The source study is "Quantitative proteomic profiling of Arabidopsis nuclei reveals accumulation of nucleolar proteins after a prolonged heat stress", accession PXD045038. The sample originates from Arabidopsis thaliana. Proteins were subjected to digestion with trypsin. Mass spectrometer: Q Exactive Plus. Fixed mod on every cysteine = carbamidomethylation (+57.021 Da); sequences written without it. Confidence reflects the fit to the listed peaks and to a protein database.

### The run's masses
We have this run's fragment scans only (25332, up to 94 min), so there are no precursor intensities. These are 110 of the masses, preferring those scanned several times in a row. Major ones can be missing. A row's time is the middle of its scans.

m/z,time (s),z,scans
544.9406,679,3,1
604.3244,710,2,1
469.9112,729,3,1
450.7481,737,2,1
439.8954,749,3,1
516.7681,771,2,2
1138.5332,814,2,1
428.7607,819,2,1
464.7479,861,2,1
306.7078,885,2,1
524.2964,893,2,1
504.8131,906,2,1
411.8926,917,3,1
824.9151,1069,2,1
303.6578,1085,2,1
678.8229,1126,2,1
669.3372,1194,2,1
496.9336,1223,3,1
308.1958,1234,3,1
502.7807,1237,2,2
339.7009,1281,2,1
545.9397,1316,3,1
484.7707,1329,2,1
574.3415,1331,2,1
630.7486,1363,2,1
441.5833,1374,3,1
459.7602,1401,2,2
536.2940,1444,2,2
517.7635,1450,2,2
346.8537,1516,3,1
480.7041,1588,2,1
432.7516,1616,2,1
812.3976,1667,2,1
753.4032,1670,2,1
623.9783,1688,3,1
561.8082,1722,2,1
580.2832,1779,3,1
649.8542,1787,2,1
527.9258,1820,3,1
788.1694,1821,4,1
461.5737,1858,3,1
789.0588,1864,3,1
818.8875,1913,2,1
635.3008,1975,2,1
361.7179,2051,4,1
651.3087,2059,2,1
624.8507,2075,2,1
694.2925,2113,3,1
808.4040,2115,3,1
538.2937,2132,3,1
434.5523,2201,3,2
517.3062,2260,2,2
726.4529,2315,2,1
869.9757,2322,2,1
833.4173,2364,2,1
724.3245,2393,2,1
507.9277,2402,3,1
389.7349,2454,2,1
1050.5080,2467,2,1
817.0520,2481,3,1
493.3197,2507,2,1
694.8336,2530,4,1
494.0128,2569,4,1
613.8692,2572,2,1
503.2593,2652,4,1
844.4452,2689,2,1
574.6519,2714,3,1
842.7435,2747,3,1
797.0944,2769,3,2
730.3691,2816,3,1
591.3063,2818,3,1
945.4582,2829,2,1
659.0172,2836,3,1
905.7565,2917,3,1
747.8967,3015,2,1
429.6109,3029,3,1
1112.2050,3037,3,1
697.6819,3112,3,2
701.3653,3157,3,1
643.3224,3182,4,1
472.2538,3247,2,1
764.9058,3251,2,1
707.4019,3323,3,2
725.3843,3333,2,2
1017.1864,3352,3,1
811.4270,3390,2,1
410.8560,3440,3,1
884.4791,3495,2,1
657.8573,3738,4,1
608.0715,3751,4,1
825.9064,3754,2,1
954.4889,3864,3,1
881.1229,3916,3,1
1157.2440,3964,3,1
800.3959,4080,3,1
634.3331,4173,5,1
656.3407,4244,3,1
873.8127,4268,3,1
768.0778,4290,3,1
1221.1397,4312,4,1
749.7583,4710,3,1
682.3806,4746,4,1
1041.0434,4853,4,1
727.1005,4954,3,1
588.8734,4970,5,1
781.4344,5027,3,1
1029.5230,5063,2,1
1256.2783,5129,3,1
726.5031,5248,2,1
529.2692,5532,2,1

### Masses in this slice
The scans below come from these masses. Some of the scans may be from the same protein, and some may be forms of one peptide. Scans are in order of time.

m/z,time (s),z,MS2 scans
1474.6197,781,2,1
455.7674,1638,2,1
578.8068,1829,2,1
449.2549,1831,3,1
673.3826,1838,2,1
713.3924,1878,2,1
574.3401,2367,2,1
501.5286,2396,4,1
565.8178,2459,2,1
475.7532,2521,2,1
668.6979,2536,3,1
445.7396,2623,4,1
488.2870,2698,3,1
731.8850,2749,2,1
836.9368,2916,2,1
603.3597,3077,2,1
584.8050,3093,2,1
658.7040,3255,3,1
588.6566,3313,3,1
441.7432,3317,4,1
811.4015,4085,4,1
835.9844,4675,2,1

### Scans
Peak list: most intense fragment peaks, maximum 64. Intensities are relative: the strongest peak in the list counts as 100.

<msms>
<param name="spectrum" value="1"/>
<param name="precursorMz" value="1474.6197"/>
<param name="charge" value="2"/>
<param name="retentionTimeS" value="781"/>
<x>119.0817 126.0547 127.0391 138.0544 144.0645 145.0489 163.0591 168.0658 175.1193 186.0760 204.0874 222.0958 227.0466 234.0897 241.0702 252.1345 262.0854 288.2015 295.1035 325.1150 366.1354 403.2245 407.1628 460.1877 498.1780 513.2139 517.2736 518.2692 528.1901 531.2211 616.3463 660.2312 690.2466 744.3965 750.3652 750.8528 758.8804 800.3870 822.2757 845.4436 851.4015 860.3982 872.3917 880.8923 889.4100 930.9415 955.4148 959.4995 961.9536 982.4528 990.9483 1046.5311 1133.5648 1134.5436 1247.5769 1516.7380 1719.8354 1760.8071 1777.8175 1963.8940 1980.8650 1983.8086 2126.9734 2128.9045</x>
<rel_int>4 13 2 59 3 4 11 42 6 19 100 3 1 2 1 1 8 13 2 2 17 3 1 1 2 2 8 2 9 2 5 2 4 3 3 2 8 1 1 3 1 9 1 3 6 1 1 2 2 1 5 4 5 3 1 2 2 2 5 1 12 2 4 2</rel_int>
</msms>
Fragment assignments: none made
Leading candidate: no reliable match

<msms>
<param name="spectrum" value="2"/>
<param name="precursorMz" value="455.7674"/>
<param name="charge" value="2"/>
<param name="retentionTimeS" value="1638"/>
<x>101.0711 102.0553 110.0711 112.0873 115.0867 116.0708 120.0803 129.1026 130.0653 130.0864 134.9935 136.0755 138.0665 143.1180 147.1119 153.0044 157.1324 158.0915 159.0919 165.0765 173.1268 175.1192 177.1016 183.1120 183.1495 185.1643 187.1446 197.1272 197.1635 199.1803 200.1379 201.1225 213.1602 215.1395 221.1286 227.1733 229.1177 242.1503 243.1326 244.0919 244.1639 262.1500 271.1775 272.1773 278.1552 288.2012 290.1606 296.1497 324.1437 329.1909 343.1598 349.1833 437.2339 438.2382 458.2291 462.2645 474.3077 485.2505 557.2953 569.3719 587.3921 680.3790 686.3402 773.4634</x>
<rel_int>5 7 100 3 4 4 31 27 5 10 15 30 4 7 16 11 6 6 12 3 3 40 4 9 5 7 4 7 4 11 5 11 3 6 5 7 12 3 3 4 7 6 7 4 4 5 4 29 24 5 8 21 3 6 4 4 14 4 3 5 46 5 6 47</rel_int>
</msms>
Fragment assignments:
175.1192 → y1
288.2012 → y2
474.3077 → y4
587.3921 → y5
773.4634 → y6
324.1437 → b2
437.2339 → b3
158.0915 → y1-NH3
271.1775 → y2-NH3
569.3719 → y5-H2O
296.1497 → a2
173.1268 → int. IS-CO
183.1120 → int. IS-H2O
185.1643 → int. VL-CO
201.1225 → int. IS
213.1602 → int. VL
110.0711 → imm. H
112.0873 → imm. R-NH3
159.0919 → imm. W
Leading candidate: HWISVLR, probability 0.99
Protein: Uracil phosphoribosyltransferase, chloroplastic (UPP, Q9M336)

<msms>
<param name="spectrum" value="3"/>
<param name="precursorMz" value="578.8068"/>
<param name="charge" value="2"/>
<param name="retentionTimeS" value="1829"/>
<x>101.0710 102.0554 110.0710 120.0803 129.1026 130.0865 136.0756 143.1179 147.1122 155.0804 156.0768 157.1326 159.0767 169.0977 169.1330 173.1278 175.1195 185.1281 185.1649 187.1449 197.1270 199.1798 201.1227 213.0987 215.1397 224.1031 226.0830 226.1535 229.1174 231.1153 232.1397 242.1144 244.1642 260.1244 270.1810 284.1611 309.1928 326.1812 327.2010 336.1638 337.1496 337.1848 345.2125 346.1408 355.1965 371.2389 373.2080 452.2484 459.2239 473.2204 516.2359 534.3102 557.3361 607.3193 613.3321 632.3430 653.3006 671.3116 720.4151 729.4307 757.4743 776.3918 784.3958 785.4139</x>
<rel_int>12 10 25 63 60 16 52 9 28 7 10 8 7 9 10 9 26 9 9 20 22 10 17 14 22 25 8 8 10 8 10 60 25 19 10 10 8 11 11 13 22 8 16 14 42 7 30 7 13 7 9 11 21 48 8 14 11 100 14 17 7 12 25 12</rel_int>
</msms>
Fragment assignments:
156.0768 → y1
213.0987 → y2
326.1812 → y3
473.2204 → y4
671.3116 → y6
336.1638 → y6 2+
784.3958 → y7
159.0767 → b2
260.1244 → b3
373.2080 → b4
607.3193 → y6-CH4SO
653.3006 → y6-H2O
242.1144 → b3-H2O
355.1965 → b4-H2O
345.2125 → a4
346.1408 → int. PTM[Oxidation]
459.2239 → int. IPTM[Oxidation]
110.0710 → imm. H
Leading candidate: ASTIIPTM[Oxidation]IGH, probability 0.98
Protein: Small ribosomal subunit protein uS19c (rps19, P56808)

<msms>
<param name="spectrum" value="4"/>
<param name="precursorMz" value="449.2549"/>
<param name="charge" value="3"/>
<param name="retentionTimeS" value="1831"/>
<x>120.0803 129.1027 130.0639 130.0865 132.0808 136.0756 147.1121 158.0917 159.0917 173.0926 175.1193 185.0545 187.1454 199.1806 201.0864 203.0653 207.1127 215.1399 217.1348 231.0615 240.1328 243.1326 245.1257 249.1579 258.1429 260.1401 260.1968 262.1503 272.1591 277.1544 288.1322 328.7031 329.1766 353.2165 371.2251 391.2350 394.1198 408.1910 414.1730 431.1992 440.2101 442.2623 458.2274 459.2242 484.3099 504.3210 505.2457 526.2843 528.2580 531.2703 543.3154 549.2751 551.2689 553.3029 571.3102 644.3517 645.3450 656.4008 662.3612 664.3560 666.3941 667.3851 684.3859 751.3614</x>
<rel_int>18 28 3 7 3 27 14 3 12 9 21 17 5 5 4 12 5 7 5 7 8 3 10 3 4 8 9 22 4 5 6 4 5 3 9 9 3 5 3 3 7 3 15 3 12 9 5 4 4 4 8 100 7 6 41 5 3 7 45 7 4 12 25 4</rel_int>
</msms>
Fragment assignments:
175.1193 → y1
262.1503 → y2
549.2751 → y4
662.3612 → y5
201.0864 → b2
329.1766 → b3
458.2274 → b4
571.3102 → b5
684.3859 → b6
158.0917 → y1-NH3
245.1257 → y2-NH3
431.1992 → y3-NH3
531.2703 → y4-H2O
644.3517 → y5-H2O
645.3450 → y5-NH3
440.2101 → b4-H2O
553.3029 → b5-H2O
277.1544 → b5-H2O 2+
666.3941 → b6-H2O
173.0926 → a2
543.3154 → a5
656.4008 → a6
187.1454 → int. IT-CO
215.1399 → int. IT
240.1328 → int. EK-H2O
243.1326 → int. EI
258.1429 → int. EK
260.1401 → int. TW-CO
288.1322 → int. TW
353.2165 → int. KEI-H2O
371.2251 → int. KEI
484.3099 → int. KEII
159.0917 → imm. W
Leading candidate: AEKEIIITWSR, probability 0.99
Protein: Small ribosomal subunit protein uS19c (rps19, P56808)

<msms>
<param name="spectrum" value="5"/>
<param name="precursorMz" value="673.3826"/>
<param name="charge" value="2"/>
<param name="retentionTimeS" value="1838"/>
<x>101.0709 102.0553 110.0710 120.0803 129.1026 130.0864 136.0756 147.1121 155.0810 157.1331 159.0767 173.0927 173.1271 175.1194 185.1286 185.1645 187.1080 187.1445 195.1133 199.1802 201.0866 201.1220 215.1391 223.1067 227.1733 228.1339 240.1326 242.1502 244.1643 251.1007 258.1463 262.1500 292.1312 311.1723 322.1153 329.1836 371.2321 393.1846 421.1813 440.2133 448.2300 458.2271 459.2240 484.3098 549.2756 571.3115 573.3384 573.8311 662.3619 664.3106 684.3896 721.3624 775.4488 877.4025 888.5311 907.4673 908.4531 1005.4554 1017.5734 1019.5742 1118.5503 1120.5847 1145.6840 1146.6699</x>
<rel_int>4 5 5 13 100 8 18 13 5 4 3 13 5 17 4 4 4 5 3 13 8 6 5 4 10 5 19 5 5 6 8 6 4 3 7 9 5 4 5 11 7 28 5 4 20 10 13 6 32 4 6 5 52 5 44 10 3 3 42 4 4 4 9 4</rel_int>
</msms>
Same neutral mass as scan 4, at another charge and at about the same time. The peaks in common include scan 4's b3, b4, b5, b6, y1, y2, y4 and y5.
Fragment assignments:
175.1194 → y1
262.1500 → y2
448.2300 → y3
549.2756 → y4
662.3619 → y5
775.4488 → y6
888.5311 → y7
1017.5734 → y8
1145.6840 → y9
573.3384 → y9 2+
201.0866 → b2
329.1836 → b3
458.2271 → b4
571.3115 → b5
684.3896 → b6
311.1723 → b3-H2O
440.2133 → b4-H2O
173.0927 → a2
187.1445 → int. IT-CO
215.1391 → int. IT
240.1326 → int. EK-H2O
258.1463 → int. EK
371.2321 → int. KEI
484.3098 → int. KEII
102.0553 → imm. E
Leading candidate: AEKEIIITWSR, probability 0.99
Protein: Small ribosomal subunit protein uS19c (rps19, P56808)

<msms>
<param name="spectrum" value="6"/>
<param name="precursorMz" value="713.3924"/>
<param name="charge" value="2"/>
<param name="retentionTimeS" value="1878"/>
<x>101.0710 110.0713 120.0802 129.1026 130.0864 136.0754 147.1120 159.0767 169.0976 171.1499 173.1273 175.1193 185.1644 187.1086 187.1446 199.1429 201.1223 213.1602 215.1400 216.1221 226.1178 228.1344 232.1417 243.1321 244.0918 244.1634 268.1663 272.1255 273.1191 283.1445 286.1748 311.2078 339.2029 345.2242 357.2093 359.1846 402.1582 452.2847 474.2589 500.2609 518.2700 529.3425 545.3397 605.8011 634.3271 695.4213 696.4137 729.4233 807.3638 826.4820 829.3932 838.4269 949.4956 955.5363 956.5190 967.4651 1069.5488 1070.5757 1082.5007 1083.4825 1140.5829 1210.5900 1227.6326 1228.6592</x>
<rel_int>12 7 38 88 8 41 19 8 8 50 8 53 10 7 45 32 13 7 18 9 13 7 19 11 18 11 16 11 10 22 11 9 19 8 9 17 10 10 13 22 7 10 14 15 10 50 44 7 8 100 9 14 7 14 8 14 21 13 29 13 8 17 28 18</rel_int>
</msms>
Fragment assignments:
175.1193 → y1
232.1417 → y2
345.2242 → y3
529.3425 → y5
729.4233 → y7
826.4820 → y8
955.5363 → y9
1069.5488 → y10
1140.5829 → y11
1227.6326 → y12
199.1429 → b2
286.1748 → b3
357.2093 → b4
1210.5900 → y12-NH3
605.8011 → y12-NH3 2+
268.1663 → b3-H2O
339.2029 → b4-H2O
171.1499 → a2
272.1255 → int. AEA
273.1191 → int. SAN
402.1582 → int. SANE
Leading candidate: VVSANEPAEALIGR, probability 0.99
Protein: Protein EMSY-LIKE 2 (EML2, Q9FG29)

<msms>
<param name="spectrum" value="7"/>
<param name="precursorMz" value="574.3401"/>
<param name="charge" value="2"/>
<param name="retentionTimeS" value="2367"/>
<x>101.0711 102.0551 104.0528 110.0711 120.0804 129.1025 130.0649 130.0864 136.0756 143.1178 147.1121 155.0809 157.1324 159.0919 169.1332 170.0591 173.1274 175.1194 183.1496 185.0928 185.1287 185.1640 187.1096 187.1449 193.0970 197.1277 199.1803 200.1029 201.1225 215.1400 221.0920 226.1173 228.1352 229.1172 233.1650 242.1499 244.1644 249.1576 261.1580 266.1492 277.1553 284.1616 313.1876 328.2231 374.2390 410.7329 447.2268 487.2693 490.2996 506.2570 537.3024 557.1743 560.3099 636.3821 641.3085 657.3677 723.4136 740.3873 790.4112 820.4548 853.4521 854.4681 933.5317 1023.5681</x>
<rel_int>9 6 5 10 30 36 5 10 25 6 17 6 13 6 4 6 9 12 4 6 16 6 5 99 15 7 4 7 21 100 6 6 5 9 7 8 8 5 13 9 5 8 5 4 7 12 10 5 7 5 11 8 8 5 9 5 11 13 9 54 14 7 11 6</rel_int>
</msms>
Fragment assignments:
147.1121 → y1
261.1580 → y2
374.2390 → y3
537.3024 → y4
636.3821 → y5
723.4136 → y6
820.4548 → y7
410.7329 → y7 2+
933.5317 → y8
215.1400 → b2
328.2231 → b3
129.1025 → y1-H2O
130.0864 → y1-NH3
197.1277 → b2-H2O
187.1449 → a2
185.0928 → int. PS
187.1096 → int. SV
228.1352 → int. LN
249.1576 → int. YL-CO
266.1492 → int. PSV-H2O
277.1553 → int. YL
284.1616 → int. PSV
447.2268 → int. PSVY
560.3099 → int. PSVYL
136.0756 → imm. Y
Leading candidate: TLLPSVYLNK, probability 0.99
Protein: Uracil phosphoribosyltransferase, chloroplastic (UPP, Q9M336)

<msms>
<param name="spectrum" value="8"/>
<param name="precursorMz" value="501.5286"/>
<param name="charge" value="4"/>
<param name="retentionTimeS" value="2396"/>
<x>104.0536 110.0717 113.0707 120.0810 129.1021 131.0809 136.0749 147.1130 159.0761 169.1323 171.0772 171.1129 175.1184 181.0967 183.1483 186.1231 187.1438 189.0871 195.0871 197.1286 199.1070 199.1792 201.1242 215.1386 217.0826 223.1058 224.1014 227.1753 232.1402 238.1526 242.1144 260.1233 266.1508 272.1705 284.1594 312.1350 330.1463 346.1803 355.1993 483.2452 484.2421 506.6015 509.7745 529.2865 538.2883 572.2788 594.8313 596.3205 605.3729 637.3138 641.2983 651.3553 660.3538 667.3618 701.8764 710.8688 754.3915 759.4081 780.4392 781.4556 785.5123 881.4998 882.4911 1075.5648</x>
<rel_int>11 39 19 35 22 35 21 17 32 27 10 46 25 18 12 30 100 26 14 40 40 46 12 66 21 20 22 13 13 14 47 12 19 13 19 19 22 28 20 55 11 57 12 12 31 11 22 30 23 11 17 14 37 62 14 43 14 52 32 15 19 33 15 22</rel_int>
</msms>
Against scan 3, this peptide measures about 846.49 Da heavier. Shared peaks include that scan's b2 and b3. Moved by the same mass, divided by the ion's charge: that scan's y6 2+ to 759.4081 (y14 2+ here).
Fragment assignments:
175.1184 → y1
232.1402 → y2
346.1803 → y3
483.2452 → y4
596.3205 → y5
667.3618 → y6
780.4392 → y7
881.4998 → y8
509.7745 → y9 2+
1075.5648 → y10
538.2883 → y10 2+
594.8313 → y11 2+
660.3538 → y12 2+
710.8688 → y13 2+
759.4081 → y14 2+
506.6015 → y14 3+
159.0761 → b2
260.1233 → b3
529.2865 → y10-H2O 2+
651.3553 → y12-H2O 2+
701.8764 → y13-H2O 2+
242.1144 → b3-H2O
355.1993 → b4-H2O
131.0809 → a2
171.0772 → int. ST-H2O
171.1129 → int. IG
181.0967 → int. PT-H2O
187.1438 → int. TI-CO
189.0871 → int. ST
195.0871 → int. GH
197.1286 → int. TI-H2O
199.1070 → int. PT
199.1792 → int. II-CO
215.1386 → int. TI
227.1753 → int. II
312.1350 → int. PTM-H2O
330.1463 → int. PTM
637.3138 → int. PTMIGH
104.0536 → imm. M
110.0717 → imm. H
Leading candidate: ASTIIPTMIGHTIAIHNGR, probability 0.99
Protein: Small ribosomal subunit protein uS19c (rps19, P56808)

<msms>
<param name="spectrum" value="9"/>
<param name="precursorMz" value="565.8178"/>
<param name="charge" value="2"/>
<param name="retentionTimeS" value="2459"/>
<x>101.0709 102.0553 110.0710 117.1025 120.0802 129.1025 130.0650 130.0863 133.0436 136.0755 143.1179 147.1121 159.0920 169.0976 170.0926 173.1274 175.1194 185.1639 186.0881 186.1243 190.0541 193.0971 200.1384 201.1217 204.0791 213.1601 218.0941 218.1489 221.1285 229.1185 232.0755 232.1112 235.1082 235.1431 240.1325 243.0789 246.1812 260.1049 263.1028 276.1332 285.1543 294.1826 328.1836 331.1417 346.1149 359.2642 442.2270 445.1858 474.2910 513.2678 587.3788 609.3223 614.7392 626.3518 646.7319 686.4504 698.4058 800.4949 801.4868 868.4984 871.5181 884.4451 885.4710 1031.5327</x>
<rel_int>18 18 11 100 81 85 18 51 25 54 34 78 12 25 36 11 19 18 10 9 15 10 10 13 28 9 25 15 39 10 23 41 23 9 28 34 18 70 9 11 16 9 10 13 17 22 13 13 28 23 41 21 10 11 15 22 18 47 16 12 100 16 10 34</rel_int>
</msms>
Fragment assignments:
147.1121 → y1
246.1812 → y2
359.2642 → y3
474.2910 → y4
587.3788 → y5
686.4504 → y6
800.4949 → y7
871.5181 → y8
260.1049 → b2
331.1417 → b3
445.1858 → b4
129.1025 → y1-H2O
130.0863 → y1-NH3
232.1112 → a2
285.1543 → int. ANV
328.1836 → int. VLD
346.1149 → int. CAN
442.2270 → int. NVLD
133.0436 → imm. C(cam)
Leading candidate: VCANVLDLVK, probability 0.99
Protein: ExtA (Q8LEB0)

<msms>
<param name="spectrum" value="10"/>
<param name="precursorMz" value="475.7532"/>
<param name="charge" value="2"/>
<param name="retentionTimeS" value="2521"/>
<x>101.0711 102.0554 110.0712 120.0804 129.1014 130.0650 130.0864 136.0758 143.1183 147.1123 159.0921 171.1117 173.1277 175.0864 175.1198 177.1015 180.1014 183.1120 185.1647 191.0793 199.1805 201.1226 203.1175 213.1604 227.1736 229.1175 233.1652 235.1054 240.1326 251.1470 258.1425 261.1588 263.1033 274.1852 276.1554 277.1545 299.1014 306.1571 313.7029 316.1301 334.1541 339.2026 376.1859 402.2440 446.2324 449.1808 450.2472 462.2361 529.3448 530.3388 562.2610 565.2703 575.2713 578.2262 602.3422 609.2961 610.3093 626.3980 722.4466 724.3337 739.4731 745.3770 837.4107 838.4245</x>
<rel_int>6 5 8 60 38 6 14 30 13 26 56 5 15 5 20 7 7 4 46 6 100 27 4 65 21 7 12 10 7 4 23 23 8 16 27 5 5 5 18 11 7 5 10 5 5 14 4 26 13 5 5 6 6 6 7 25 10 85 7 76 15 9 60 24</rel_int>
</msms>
Fragment assignments:
147.1123 → y1
276.1554 → y2
462.2361 → y3
609.2961 → y4
724.3337 → y5
837.4107 → y6
227.1736 → b2
129.1014 → y1-H2O
130.0864 → y1-NH3
258.1425 → y2-H2O
199.1805 → a2
201.1226 → int. LD-CO
229.1175 → int. LD
235.1054 → int. DF-CO
263.1033 → int. DF
306.1571 → int. FW-CO
316.1301 → int. WE
334.1541 → int. FW
376.1859 → int. LDF
449.1808 → int. DFW
562.2610 → int. LDFW
578.2262 → int. DFWE
102.0554 → imm. E
120.0804 → imm. F
159.0921 → imm. W
Leading candidate: ILDFWEK, probability 0.99
Protein: Protein PLASTID TRANSCRIPTIONALLY ACTIVE 14 (PTAC14, Q84JF5)

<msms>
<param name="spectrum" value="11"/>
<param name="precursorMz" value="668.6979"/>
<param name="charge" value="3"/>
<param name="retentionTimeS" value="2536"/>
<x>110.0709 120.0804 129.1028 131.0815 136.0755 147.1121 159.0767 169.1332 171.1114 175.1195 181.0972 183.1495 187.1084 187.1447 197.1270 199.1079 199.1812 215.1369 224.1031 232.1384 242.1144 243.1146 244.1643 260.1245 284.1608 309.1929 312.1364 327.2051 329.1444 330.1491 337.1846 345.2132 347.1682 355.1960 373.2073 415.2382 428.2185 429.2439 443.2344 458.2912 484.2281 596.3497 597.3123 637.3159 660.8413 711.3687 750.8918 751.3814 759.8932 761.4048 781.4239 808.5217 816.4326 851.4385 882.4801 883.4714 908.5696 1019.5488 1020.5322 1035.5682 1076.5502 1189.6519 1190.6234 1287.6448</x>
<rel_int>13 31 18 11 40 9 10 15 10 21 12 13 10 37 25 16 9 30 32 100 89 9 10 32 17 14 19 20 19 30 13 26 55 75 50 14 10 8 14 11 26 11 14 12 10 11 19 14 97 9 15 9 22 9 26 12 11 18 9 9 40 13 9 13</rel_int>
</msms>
Relative to scan 8, this peptide measures about 0.99 Da heavier. The peaks in common include scan 8's b2, b3, y1 and y2. Shifted by that mass: that scan's y3 to 347.1682, y4 to 484.2281, y5 to 597.3123, y7 to 781.4239, y8 to 882.4801.
Fragment assignments:
175.1195 → y1
232.1384 → y2
347.1682 → y3
484.2281 → y4
597.3123 → y5
781.4239 → y7
882.4801 → y8
1019.5488 → y9
1076.5502 → y10
1189.6519 → y11
660.8413 → y12 2+
711.3687 → y13 2+
759.8932 → y14 2+
816.4326 → y15 2+
159.0767 → b2
260.1245 → b3
373.2073 → b4
750.8918 → y14-H2O 2+
751.3814 → y14-NH3 2+
242.1144 → b3-H2O
355.1960 → b4-H2O
131.0815 → a2
345.2132 → a4
171.1114 → int. IG
181.0972 → int. PT-H2O
199.1079 → int. PT
312.1364 → int. PTM-H2O
330.1491 → int. PTM
443.2344 → int. IPTM
637.3159 → int. PTMIGH
110.0709 → imm. H
Leading candidate: ASTIIPTMIGHTIAIHN[Deamidated]GR, probability 0.99
Protein: Small ribosomal subunit protein uS19c (rps19, P56808)

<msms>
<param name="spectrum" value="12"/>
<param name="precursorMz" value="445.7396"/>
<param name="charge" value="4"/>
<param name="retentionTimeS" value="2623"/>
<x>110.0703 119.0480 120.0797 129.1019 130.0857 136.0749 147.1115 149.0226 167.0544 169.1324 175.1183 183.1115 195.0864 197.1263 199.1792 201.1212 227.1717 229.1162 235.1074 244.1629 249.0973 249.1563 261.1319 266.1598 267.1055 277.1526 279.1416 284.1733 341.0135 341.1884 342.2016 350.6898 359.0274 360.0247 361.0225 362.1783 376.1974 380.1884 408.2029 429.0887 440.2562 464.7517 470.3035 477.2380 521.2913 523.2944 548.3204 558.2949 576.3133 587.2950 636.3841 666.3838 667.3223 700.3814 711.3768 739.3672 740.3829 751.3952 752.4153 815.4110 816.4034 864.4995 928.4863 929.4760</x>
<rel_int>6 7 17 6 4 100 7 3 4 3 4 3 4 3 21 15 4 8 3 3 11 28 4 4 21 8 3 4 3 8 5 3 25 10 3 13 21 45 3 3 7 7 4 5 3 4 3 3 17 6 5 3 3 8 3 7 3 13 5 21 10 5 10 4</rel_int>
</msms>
Fragment assignments:
147.1115 → y1
284.1733 → y2
341.1884 → y3
440.2562 → y4
587.2950 → y5
700.3814 → y6
350.6898 → y6 2+
815.4110 → y7
408.2029 → y7 2+
928.4863 → y8
464.7517 → y8 2+
521.2913 → y9 2+
267.1055 → b2
380.1884 → b3
477.2380 → b4
576.3133 → b5
739.3672 → b6
129.1019 → y1-H2O
130.0857 → y1-NH3
266.1598 → y2-H2O
523.2944 → y5-CH4SO
249.0973 → b2-H2O
362.1783 → b3-H2O
558.2949 → b5-H2O
711.3768 → b12-H2O 2+
169.1324 → int. PV-CO
195.0864 → int. GH
197.1263 → int. PV
199.1792 → int. II-CO
201.1212 → int. ID-CO
227.1717 → int. II
229.1162 → int. ID
249.1563 → int. YI-CO
277.1526 → int. YI
342.2016 → int. IID
110.0703 → imm. H
136.0749 → imm. Y
Leading candidate: EHLPVYIIDLM[Oxidation]VGHK, probability 0.90
Protein: Small ribosomal subunit protein uS19c (rps19, P56808)

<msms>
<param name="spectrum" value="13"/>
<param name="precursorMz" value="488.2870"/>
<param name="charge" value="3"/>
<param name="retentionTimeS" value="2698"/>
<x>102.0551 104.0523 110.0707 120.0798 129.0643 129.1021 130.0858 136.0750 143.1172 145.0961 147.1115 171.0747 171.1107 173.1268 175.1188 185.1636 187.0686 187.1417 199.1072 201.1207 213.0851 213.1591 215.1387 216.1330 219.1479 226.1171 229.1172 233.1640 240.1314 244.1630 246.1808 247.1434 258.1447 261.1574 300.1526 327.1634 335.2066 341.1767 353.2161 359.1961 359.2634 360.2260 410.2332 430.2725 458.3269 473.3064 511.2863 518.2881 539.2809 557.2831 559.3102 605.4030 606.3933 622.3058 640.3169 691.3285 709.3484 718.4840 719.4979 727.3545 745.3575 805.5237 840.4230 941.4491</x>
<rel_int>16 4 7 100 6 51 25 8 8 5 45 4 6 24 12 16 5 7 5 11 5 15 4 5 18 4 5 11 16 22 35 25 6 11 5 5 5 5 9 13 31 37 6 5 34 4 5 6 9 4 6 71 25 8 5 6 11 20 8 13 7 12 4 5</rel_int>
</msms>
Fragment assignments:
147.1115 → y1
246.1808 → y2
359.2634 → y3
458.3269 → y4
605.4030 → y5
718.4840 → y6
805.5237 → y7
258.1447 → b2
557.2831 → b5
129.1021 → y1-H2O
130.0858 → y1-NH3
240.1314 → b2-H2O
353.2161 → b3-H2O
410.2332 → b4-H2O
539.2809 → b5-H2O
727.3545 → b7-H2O
102.0551 → a1
143.1172 → int. LG-CO
171.1107 → int. LG
173.1268 → int. SL-CO
185.1636 → int. VL-CO
201.1207 → int. SL
213.1591 → int. VL
219.1479 → int. FV-CO
233.1640 → int. LF-CO
247.1434 → int. FV
261.1574 → int. LF
300.1526 → int. LGE
360.2260 → int. LFV
120.0798 → imm. F
Leading candidate: EKLGETSLFVLVK, probability 0.99
Protein: Adenine phosphoribosyltransferase 1, chloroplastic (APT1, P31166)

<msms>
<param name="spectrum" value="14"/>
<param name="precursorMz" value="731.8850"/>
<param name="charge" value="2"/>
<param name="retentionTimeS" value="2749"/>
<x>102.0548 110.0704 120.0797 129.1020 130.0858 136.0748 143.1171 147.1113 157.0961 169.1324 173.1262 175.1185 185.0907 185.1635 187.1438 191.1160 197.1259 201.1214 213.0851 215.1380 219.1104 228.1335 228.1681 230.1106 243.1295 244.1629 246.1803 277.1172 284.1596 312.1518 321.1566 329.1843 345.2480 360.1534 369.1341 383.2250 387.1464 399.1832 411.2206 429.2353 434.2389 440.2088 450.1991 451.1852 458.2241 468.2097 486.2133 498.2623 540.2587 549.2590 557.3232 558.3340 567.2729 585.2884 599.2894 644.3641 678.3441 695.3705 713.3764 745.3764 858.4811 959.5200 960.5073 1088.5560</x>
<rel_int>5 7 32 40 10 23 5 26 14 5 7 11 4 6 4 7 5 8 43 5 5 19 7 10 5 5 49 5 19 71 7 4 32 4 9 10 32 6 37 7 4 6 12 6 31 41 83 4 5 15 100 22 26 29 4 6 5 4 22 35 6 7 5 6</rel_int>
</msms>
Fragment assignments: none made
Leading candidate: no confident match

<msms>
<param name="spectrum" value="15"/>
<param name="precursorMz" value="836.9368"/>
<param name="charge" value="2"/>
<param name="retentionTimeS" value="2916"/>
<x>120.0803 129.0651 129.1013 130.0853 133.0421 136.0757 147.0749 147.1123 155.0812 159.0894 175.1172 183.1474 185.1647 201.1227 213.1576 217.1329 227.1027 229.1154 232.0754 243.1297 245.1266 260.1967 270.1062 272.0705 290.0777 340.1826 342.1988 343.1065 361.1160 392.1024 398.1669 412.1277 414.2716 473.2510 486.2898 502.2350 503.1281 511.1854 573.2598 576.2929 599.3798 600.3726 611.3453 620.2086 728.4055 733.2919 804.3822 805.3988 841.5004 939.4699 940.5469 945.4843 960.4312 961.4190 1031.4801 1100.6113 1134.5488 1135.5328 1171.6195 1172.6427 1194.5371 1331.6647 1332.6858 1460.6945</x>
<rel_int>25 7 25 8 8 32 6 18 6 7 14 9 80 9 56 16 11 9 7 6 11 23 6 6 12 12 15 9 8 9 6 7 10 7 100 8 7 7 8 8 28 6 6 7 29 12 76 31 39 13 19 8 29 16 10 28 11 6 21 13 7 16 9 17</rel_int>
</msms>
Fragment assignments:
147.1123 → y1
260.1967 → y2
486.2898 → y4
599.3798 → y5
728.4055 → y6
841.5004 → y7
1100.6113 → y9
1171.6195 → y10
1331.6647 → y11
1460.6945 → y12
213.1576 → b2
342.1988 → b3
502.2350 → b4
573.2598 → b5
733.2919 → b6
129.1013 → y1-H2O
130.0853 → y1-NH3
185.1647 → a2
201.1227 → int. VE-CO
227.1027 → int. PE
229.1154 → int. VE
232.0754 → int. CA
272.0705 → int. EC-H2O
290.0777 → int. EC
340.1826 → int. ELP
343.1065 → int. ECA-H2O
361.1160 → int. ECA
392.1024 → int. CAC
133.0421 → imm. C(cam)
Leading candidate: IVECACVIELPELK, probability 0.99
Protein: Adenine phosphoribosyltransferase 1, chloroplastic (APT1, P31166)

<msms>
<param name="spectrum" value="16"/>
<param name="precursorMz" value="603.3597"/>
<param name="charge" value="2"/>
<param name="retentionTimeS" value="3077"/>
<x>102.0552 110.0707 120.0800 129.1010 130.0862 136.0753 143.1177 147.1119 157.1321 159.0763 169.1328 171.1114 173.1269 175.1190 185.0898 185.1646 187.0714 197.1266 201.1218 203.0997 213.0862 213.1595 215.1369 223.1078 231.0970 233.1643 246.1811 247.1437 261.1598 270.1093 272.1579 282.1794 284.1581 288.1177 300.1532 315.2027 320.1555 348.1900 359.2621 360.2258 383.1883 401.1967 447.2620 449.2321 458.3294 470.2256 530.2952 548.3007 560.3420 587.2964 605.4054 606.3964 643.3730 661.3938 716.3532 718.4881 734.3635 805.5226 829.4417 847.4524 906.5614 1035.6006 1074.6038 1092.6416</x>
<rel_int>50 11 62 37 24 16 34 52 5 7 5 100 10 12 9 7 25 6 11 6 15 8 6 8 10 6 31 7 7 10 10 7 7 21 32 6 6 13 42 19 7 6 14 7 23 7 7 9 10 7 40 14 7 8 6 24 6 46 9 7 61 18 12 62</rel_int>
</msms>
Against scan 13, the neutral mass is about 257.13 Da lighter. Recurring here: scan 13's y1, y2, y3, y4, y5, y6 and y7. Moved by the same mass: scan 13's b5 to 300.1532 (b3 here).
Fragment assignments:
147.1119 → y1
246.1811 → y2
359.2621 → y3
458.3294 → y4
605.4054 → y5
718.4881 → y6
805.5226 → y7
906.5614 → y8
1035.6006 → y9
1092.6416 → y10
171.1114 → b2
300.1532 → b3
401.1967 → b4
847.4524 → b8
129.1010 → y1-H2O
130.0862 → y1-NH3
1074.6038 → y10-H2O
383.1883 → b4-H2O
470.2256 → b5-H2O
829.4417 → b8-H2O
143.1177 → a2
272.1579 → a3
159.0763 → int. GE-CO
173.1269 → int. SL-CO
185.1646 → int. VL-CO
187.0714 → int. GE
201.1218 → int. SL
203.0997 → int. ET-CO
213.0862 → int. ET-H2O
213.1595 → int. VL
231.0970 → int. ET
233.1643 → int. LF-CO
247.1437 → int. FV
261.1598 → int. LF
270.1093 → int. GET-H2O
288.1177 → int. GET
348.1900 → int. SLF
360.2258 → int. LFV
102.0552 → imm. E
120.0800 → imm. F
Leading candidate: LGETSLFVLVK, probability 0.99
Protein: Adenine phosphoribosyltransferase 1, chloroplastic (APT1, P31166)

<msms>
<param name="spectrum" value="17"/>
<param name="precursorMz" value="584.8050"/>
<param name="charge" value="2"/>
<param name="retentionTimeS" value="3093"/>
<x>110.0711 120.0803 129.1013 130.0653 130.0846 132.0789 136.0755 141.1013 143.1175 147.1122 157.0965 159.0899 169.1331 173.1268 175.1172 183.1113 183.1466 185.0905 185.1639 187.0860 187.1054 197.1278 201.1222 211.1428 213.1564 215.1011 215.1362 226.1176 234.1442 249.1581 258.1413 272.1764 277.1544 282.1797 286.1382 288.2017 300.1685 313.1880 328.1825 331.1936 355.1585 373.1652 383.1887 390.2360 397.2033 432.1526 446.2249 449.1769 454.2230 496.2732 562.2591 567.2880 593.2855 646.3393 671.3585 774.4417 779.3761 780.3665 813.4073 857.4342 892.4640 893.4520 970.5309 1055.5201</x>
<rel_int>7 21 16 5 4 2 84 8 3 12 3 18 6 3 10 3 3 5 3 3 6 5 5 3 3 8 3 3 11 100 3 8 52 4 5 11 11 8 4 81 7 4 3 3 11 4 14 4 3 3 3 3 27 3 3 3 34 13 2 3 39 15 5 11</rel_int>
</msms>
Fragment assignments:
147.1122 → y1
234.1442 → y2
331.1936 → y3
446.2249 → y4
593.2855 → y5
779.3761 → y6
892.4640 → y7
1055.5201 → y8
277.1544 → b2
390.2360 → b3
129.1013 → y1-H2O
130.0846 → y1-NH3
313.1880 → y3-H2O
215.1011 → y4-NH3 2+
249.1581 → a2
157.0965 → int. PS-CO
185.0905 → int. PS
272.1764 → int. LW-CO
300.1685 → int. LW
120.0803 → imm. F
136.0755 → imm. Y
159.0899 → imm. W
Leading candidate: IYLWFDPSK, probability 0.99
Protein: Xyloglucan endotransglucosylase/hydrolase protein 4 (XTH4, Q39099)

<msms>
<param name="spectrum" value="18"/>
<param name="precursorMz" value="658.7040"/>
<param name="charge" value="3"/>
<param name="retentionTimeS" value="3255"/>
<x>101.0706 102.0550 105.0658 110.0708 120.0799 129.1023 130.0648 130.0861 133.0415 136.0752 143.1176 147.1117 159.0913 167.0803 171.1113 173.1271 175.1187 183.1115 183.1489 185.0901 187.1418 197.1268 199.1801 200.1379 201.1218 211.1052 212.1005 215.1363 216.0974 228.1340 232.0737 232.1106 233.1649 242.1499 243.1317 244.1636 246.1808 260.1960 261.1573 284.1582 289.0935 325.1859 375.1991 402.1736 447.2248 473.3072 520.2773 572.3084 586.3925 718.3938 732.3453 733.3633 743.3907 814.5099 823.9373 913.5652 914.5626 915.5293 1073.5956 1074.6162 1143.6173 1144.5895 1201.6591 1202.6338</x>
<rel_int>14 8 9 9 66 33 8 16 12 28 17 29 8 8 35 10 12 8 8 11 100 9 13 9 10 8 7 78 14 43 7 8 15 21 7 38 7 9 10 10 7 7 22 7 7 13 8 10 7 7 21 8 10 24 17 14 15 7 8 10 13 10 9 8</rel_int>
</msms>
Relative to scan 7, the neutral mass is about 826.42 Da heavier. Shared peaks include scan 7's b2 and y1. Shifted by that mass, divided by the ion's charge: scan 7's y7 2+ to 823.9373 (y14 2+ here).
Fragment assignments:
147.1117 → y1
244.1636 → y2
520.2773 → y4
732.3453 → y6
823.9373 → y14 2+
215.1363 → b2
129.1023 → y1-H2O
130.0861 → y1-NH3
197.1268 → b2-H2O
187.1418 → a2
284.1582 → int. PSV
102.0550 → imm. E
120.0799 → imm. F
136.0752 → imm. Y
Leading candidate: TLLPSVYLNKLPDEFPK, probability 0.90
Protein: Uracil phosphoribosyltransferase, chloroplastic (UPP, Q9M336)
Likely interfering peptide: LGACVDLLGGLVK (2+), giving b2 171.1113, b3 242.1499, y2 246.1808, y5 473.3072, y9 913.5652, y10 1073.5956, y12 1201.6591

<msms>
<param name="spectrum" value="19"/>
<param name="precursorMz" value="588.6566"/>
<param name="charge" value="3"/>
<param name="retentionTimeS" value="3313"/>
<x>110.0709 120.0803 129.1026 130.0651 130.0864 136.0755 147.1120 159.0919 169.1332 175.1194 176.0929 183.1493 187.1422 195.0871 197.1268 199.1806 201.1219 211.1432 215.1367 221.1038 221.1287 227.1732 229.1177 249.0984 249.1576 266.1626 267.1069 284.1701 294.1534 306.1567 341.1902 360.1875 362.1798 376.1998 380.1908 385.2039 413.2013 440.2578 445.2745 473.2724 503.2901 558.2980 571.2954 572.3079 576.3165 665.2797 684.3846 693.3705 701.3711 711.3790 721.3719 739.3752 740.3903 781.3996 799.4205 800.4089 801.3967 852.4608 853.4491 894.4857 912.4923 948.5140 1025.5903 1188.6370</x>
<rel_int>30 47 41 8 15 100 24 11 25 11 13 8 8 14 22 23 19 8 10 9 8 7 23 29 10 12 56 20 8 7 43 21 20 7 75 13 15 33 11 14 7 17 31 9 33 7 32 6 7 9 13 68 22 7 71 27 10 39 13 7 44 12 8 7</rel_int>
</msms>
Against scan 12, the neutral mass is about 15.98 Da lighter. Shared peaks include scan 12's b2, b3, b5, b6, y1, y2, y3 and y4. Moved by the same mass: that scan's y6 to 684.3846, y7 to 799.4205, y8 to 912.4923.
Fragment assignments:
147.1120 → y1
284.1701 → y2
341.1902 → y3
440.2578 → y4
571.2954 → y5
684.3846 → y6
799.4205 → y7
912.4923 → y8
1025.5903 → y9
1188.6370 → y10
267.1069 → b2
380.1908 → b3
576.3165 → b5
739.3752 → b6
852.4608 → b7
129.1026 → y1-H2O
130.0864 → y1-NH3
781.3996 → y7-H2O
894.4857 → y8-H2O
249.0984 → b2-H2O
362.1798 → b3-H2O
558.2980 → b5-H2O
721.3719 → b6-H2O
800.4089 → b14-H2O 2+
711.3790 → a6
169.1332 → int. PV-CO
183.1493 → int. LP-CO
195.0871 → int. GH
197.1268 → int. PV
199.1806 → int. II-CO
201.1219 → int. ID-CO
211.1432 → int. LP
227.1732 → int. II
229.1177 → int. ID
294.1534 → int. VGH
360.1875 → int. PVY
473.2724 → int. LPVY
110.0709 → imm. H
136.0755 → imm. Y
Leading candidate: EHLPVYIIDLMVGHK, probability 0.99
Protein: Small ribosomal subunit protein uS19c (rps19, P56808)

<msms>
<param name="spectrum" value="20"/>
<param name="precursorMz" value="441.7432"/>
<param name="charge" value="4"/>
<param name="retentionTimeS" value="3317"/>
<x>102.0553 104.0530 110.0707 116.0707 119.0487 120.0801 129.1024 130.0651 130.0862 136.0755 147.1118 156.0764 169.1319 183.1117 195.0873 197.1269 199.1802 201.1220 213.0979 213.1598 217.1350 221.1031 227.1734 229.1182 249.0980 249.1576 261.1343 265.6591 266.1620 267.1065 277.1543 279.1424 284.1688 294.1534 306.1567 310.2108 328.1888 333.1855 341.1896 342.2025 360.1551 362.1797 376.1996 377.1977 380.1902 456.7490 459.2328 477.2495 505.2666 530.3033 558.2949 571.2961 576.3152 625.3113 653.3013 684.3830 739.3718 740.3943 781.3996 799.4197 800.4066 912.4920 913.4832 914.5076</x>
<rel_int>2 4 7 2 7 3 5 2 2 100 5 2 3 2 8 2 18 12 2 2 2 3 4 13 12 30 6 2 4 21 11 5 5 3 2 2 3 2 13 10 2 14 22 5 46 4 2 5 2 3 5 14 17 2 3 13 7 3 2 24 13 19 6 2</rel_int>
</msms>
Same neutral mass as scan 19, at another charge and at about the same time. The peaks in common include scan 19's b6, y1, y2, y3, y5, y6, y7 and y8.
Fragment assignments:
147.1118 → y1
284.1688 → y2
341.1896 → y3
571.2961 → y5
684.3830 → y6
799.4197 → y7
912.4920 → y8
456.7490 → y8 2+
267.1065 → b2
380.1902 → b3
477.2495 → b4
576.3152 → b5
739.3718 → b6
129.1024 → y1-H2O
130.0862 → y1-NH3
781.3996 → y7-H2O
249.0980 → b2-H2O
362.1797 → b3-H2O
459.2328 → b4-H2O
558.2949 → b5-H2O
800.4066 → b14-H2O 2+
102.0553 → a1
169.1319 → int. PV-CO
195.0873 → int. GH
197.1269 → int. PV
199.1802 → int. II-CO
201.1220 → int. ID-CO
227.1734 → int. II
229.1182 → int. ID
249.1576 → int. YI-CO
277.1543 → int. YI
294.1534 → int. VGH
310.2108 → int. LPV
342.2025 → int. IID
360.1551 → int. DLM
104.0530 → imm. M
110.0707 → imm. H
136.0755 → imm. Y
Leading candidate: EHLPVYIIDLMVGHK, probability 0.99
Protein: Small ribosomal subunit protein uS19c (rps19, P56808)

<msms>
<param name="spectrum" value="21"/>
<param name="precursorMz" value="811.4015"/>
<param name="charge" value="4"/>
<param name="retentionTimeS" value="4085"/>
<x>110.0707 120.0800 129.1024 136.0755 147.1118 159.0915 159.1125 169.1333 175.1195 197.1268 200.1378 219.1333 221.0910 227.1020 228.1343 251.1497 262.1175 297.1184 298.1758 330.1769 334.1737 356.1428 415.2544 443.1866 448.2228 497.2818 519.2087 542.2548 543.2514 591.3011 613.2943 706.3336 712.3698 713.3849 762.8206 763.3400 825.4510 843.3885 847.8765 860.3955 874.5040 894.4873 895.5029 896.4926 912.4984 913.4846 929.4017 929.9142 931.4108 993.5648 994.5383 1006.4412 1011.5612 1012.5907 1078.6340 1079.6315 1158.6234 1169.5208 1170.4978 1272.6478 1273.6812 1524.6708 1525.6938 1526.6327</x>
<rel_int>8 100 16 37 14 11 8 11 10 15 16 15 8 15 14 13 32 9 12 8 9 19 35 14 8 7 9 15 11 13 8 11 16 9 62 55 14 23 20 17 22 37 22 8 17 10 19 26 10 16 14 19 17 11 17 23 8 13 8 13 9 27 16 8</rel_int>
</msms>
Fragment assignments:
175.1195 → y1
591.3011 → y5
706.3336 → y6
843.3885 → y7
1006.4412 → y8
1169.5208 → y9
1524.6708 → y12
762.8206 → y12 2+
847.8765 → y14 2+
929.4017 → y15 2+
251.1497 → b2
712.3698 → b6
825.4510 → b7
912.4984 → b8
1011.5612 → b9
1158.6234 → b10
1272.6478 → b11
894.4873 → b8-H2O
993.5648 → b9-H2O
994.5383 → b9-NH3
497.2818 → b9-H2O 2+
1525.6938 → b26-H2O 2+
200.1378 → int. LN-CO
221.0910 → int. YG
227.1020 → int. PE
228.1343 → int. LN
262.1175 → int. FN
334.1737 → int. SVF
356.1428 → int. PEE
519.2087 → int. PEEY
110.0707 → imm. H
120.0800 → imm. F
136.0755 → imm. Y
Leading candidate: IHLNSFLSVFNIYGLPEEYYHDSELSR, probability 0.99
Protein: Protein PLASTID TRANSCRIPTIONALLY ACTIVE 14 (PTAC14, Q84JF5)

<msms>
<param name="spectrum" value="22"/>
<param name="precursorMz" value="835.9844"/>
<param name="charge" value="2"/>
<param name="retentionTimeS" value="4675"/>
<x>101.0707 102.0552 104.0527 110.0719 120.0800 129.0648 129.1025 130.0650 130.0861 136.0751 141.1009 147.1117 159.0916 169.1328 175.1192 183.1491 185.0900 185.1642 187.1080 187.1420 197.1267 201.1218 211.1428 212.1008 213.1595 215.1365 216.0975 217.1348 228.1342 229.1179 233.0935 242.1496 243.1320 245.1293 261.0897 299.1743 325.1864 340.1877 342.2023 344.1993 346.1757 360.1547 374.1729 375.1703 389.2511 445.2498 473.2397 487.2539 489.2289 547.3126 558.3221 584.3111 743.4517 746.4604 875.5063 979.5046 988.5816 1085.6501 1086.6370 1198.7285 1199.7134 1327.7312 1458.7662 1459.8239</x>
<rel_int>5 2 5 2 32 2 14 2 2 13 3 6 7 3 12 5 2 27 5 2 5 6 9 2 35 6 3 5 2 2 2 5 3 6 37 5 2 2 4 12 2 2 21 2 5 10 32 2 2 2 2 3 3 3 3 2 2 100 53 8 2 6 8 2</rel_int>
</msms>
Fragment assignments:
175.1192 → y1
389.2511 → y3
746.4604 → y6
875.5063 → y7
988.5816 → y8
1085.6501 → y9
1198.7285 → y10
213.1595 → b2
344.1993 → b3
473.2397 → b4
185.1642 → a2
445.2498 → a4
183.1491 → int. IP-CO
211.1428 → int. IP
233.0935 → int. ME-CO
243.1320 → int. EI
261.0897 → int. ME
340.1877 → int. EIP
374.1729 → int. IME
584.3111 → int. PLELM
102.0552 → imm. E
104.0527 → imm. M
Leading candidate: VIMEIPLELMITIR, probability 0.99
Protein: Protein PLASTID TRANSCRIPTIONALLY ACTIVE 14 (PTAC14, Q84JF5)

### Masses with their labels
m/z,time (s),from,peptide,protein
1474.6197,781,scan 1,unknown,-
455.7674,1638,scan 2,HWISVLR,UPP
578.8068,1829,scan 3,ASTIIPTM[Oxidation]IGH,rps19
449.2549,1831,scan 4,AEKEIIITWSR,rps19
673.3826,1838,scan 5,AEKEIIITWSR,rps19
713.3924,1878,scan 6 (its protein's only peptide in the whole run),VVSANEPAEALIGR,EML2 (rests on one peptide)
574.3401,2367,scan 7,TLLPSVYLNK,UPP
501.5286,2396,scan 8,ASTIIPTMIGHTIAIHNGR,rps19
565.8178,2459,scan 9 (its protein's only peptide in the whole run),VCANVLDLVK,ExtA (Q8LEB0) (rests on one peptide)
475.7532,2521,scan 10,ILDFWEK,PTAC14
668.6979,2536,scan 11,ASTIIPTMIGHTIAIHN[Deamidated]GR,rps19
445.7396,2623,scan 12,EHLPVYIIDLM[Oxidation]VGHK,rps19
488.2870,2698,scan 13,EKLGETSLFVLVK,APT1
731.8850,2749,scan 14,unknown,-
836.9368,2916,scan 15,IVECACVIELPELK,APT1
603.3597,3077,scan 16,LGETSLFVLVK,APT1
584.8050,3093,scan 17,IYLWFDPSK,XTH4
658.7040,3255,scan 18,TLLPSVYLNKLPDEFPK,UPP
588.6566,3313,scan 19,EHLPVYIIDLMVGHK,rps19
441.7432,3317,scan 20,EHLPVYIIDLMVGHK,rps19
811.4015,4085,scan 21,IHLNSFLSVFNIYGLPEEYYHDSELSR,PTAC14
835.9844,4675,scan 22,VIMEIPLELMITIR,PTAC14

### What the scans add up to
- Scans 2, 7 and 18: 3 peptides of Uracil phosphoribosyltransferase, chloroplastic (UPP, Q9M336). These scans cover residues 91-97 and 187-203 of its 296 residues.
- Scans 3, 4, 5, 8, 11, 12, 19 and 20: 4 peptides of Small ribosomal subunit protein uS19c (rps19, P56808). These scans cover residues 26-70 of its 92 residues.
- Scans 10, 21 and 22: 3 peptides of Protein PLASTID TRANSCRIPTIONALLY ACTIVE 14 (PTAC14, Q84JF5). These scans cover residues 118-131, 224-230 and 357-383 of its 483 residues.
- Scans 13, 15 and 16: 3 peptides of Adenine phosphoribosyltransferase 1, chloroplastic (APT1, P31166). These scans cover residues 212-225 and 228-240 of its 243 residues.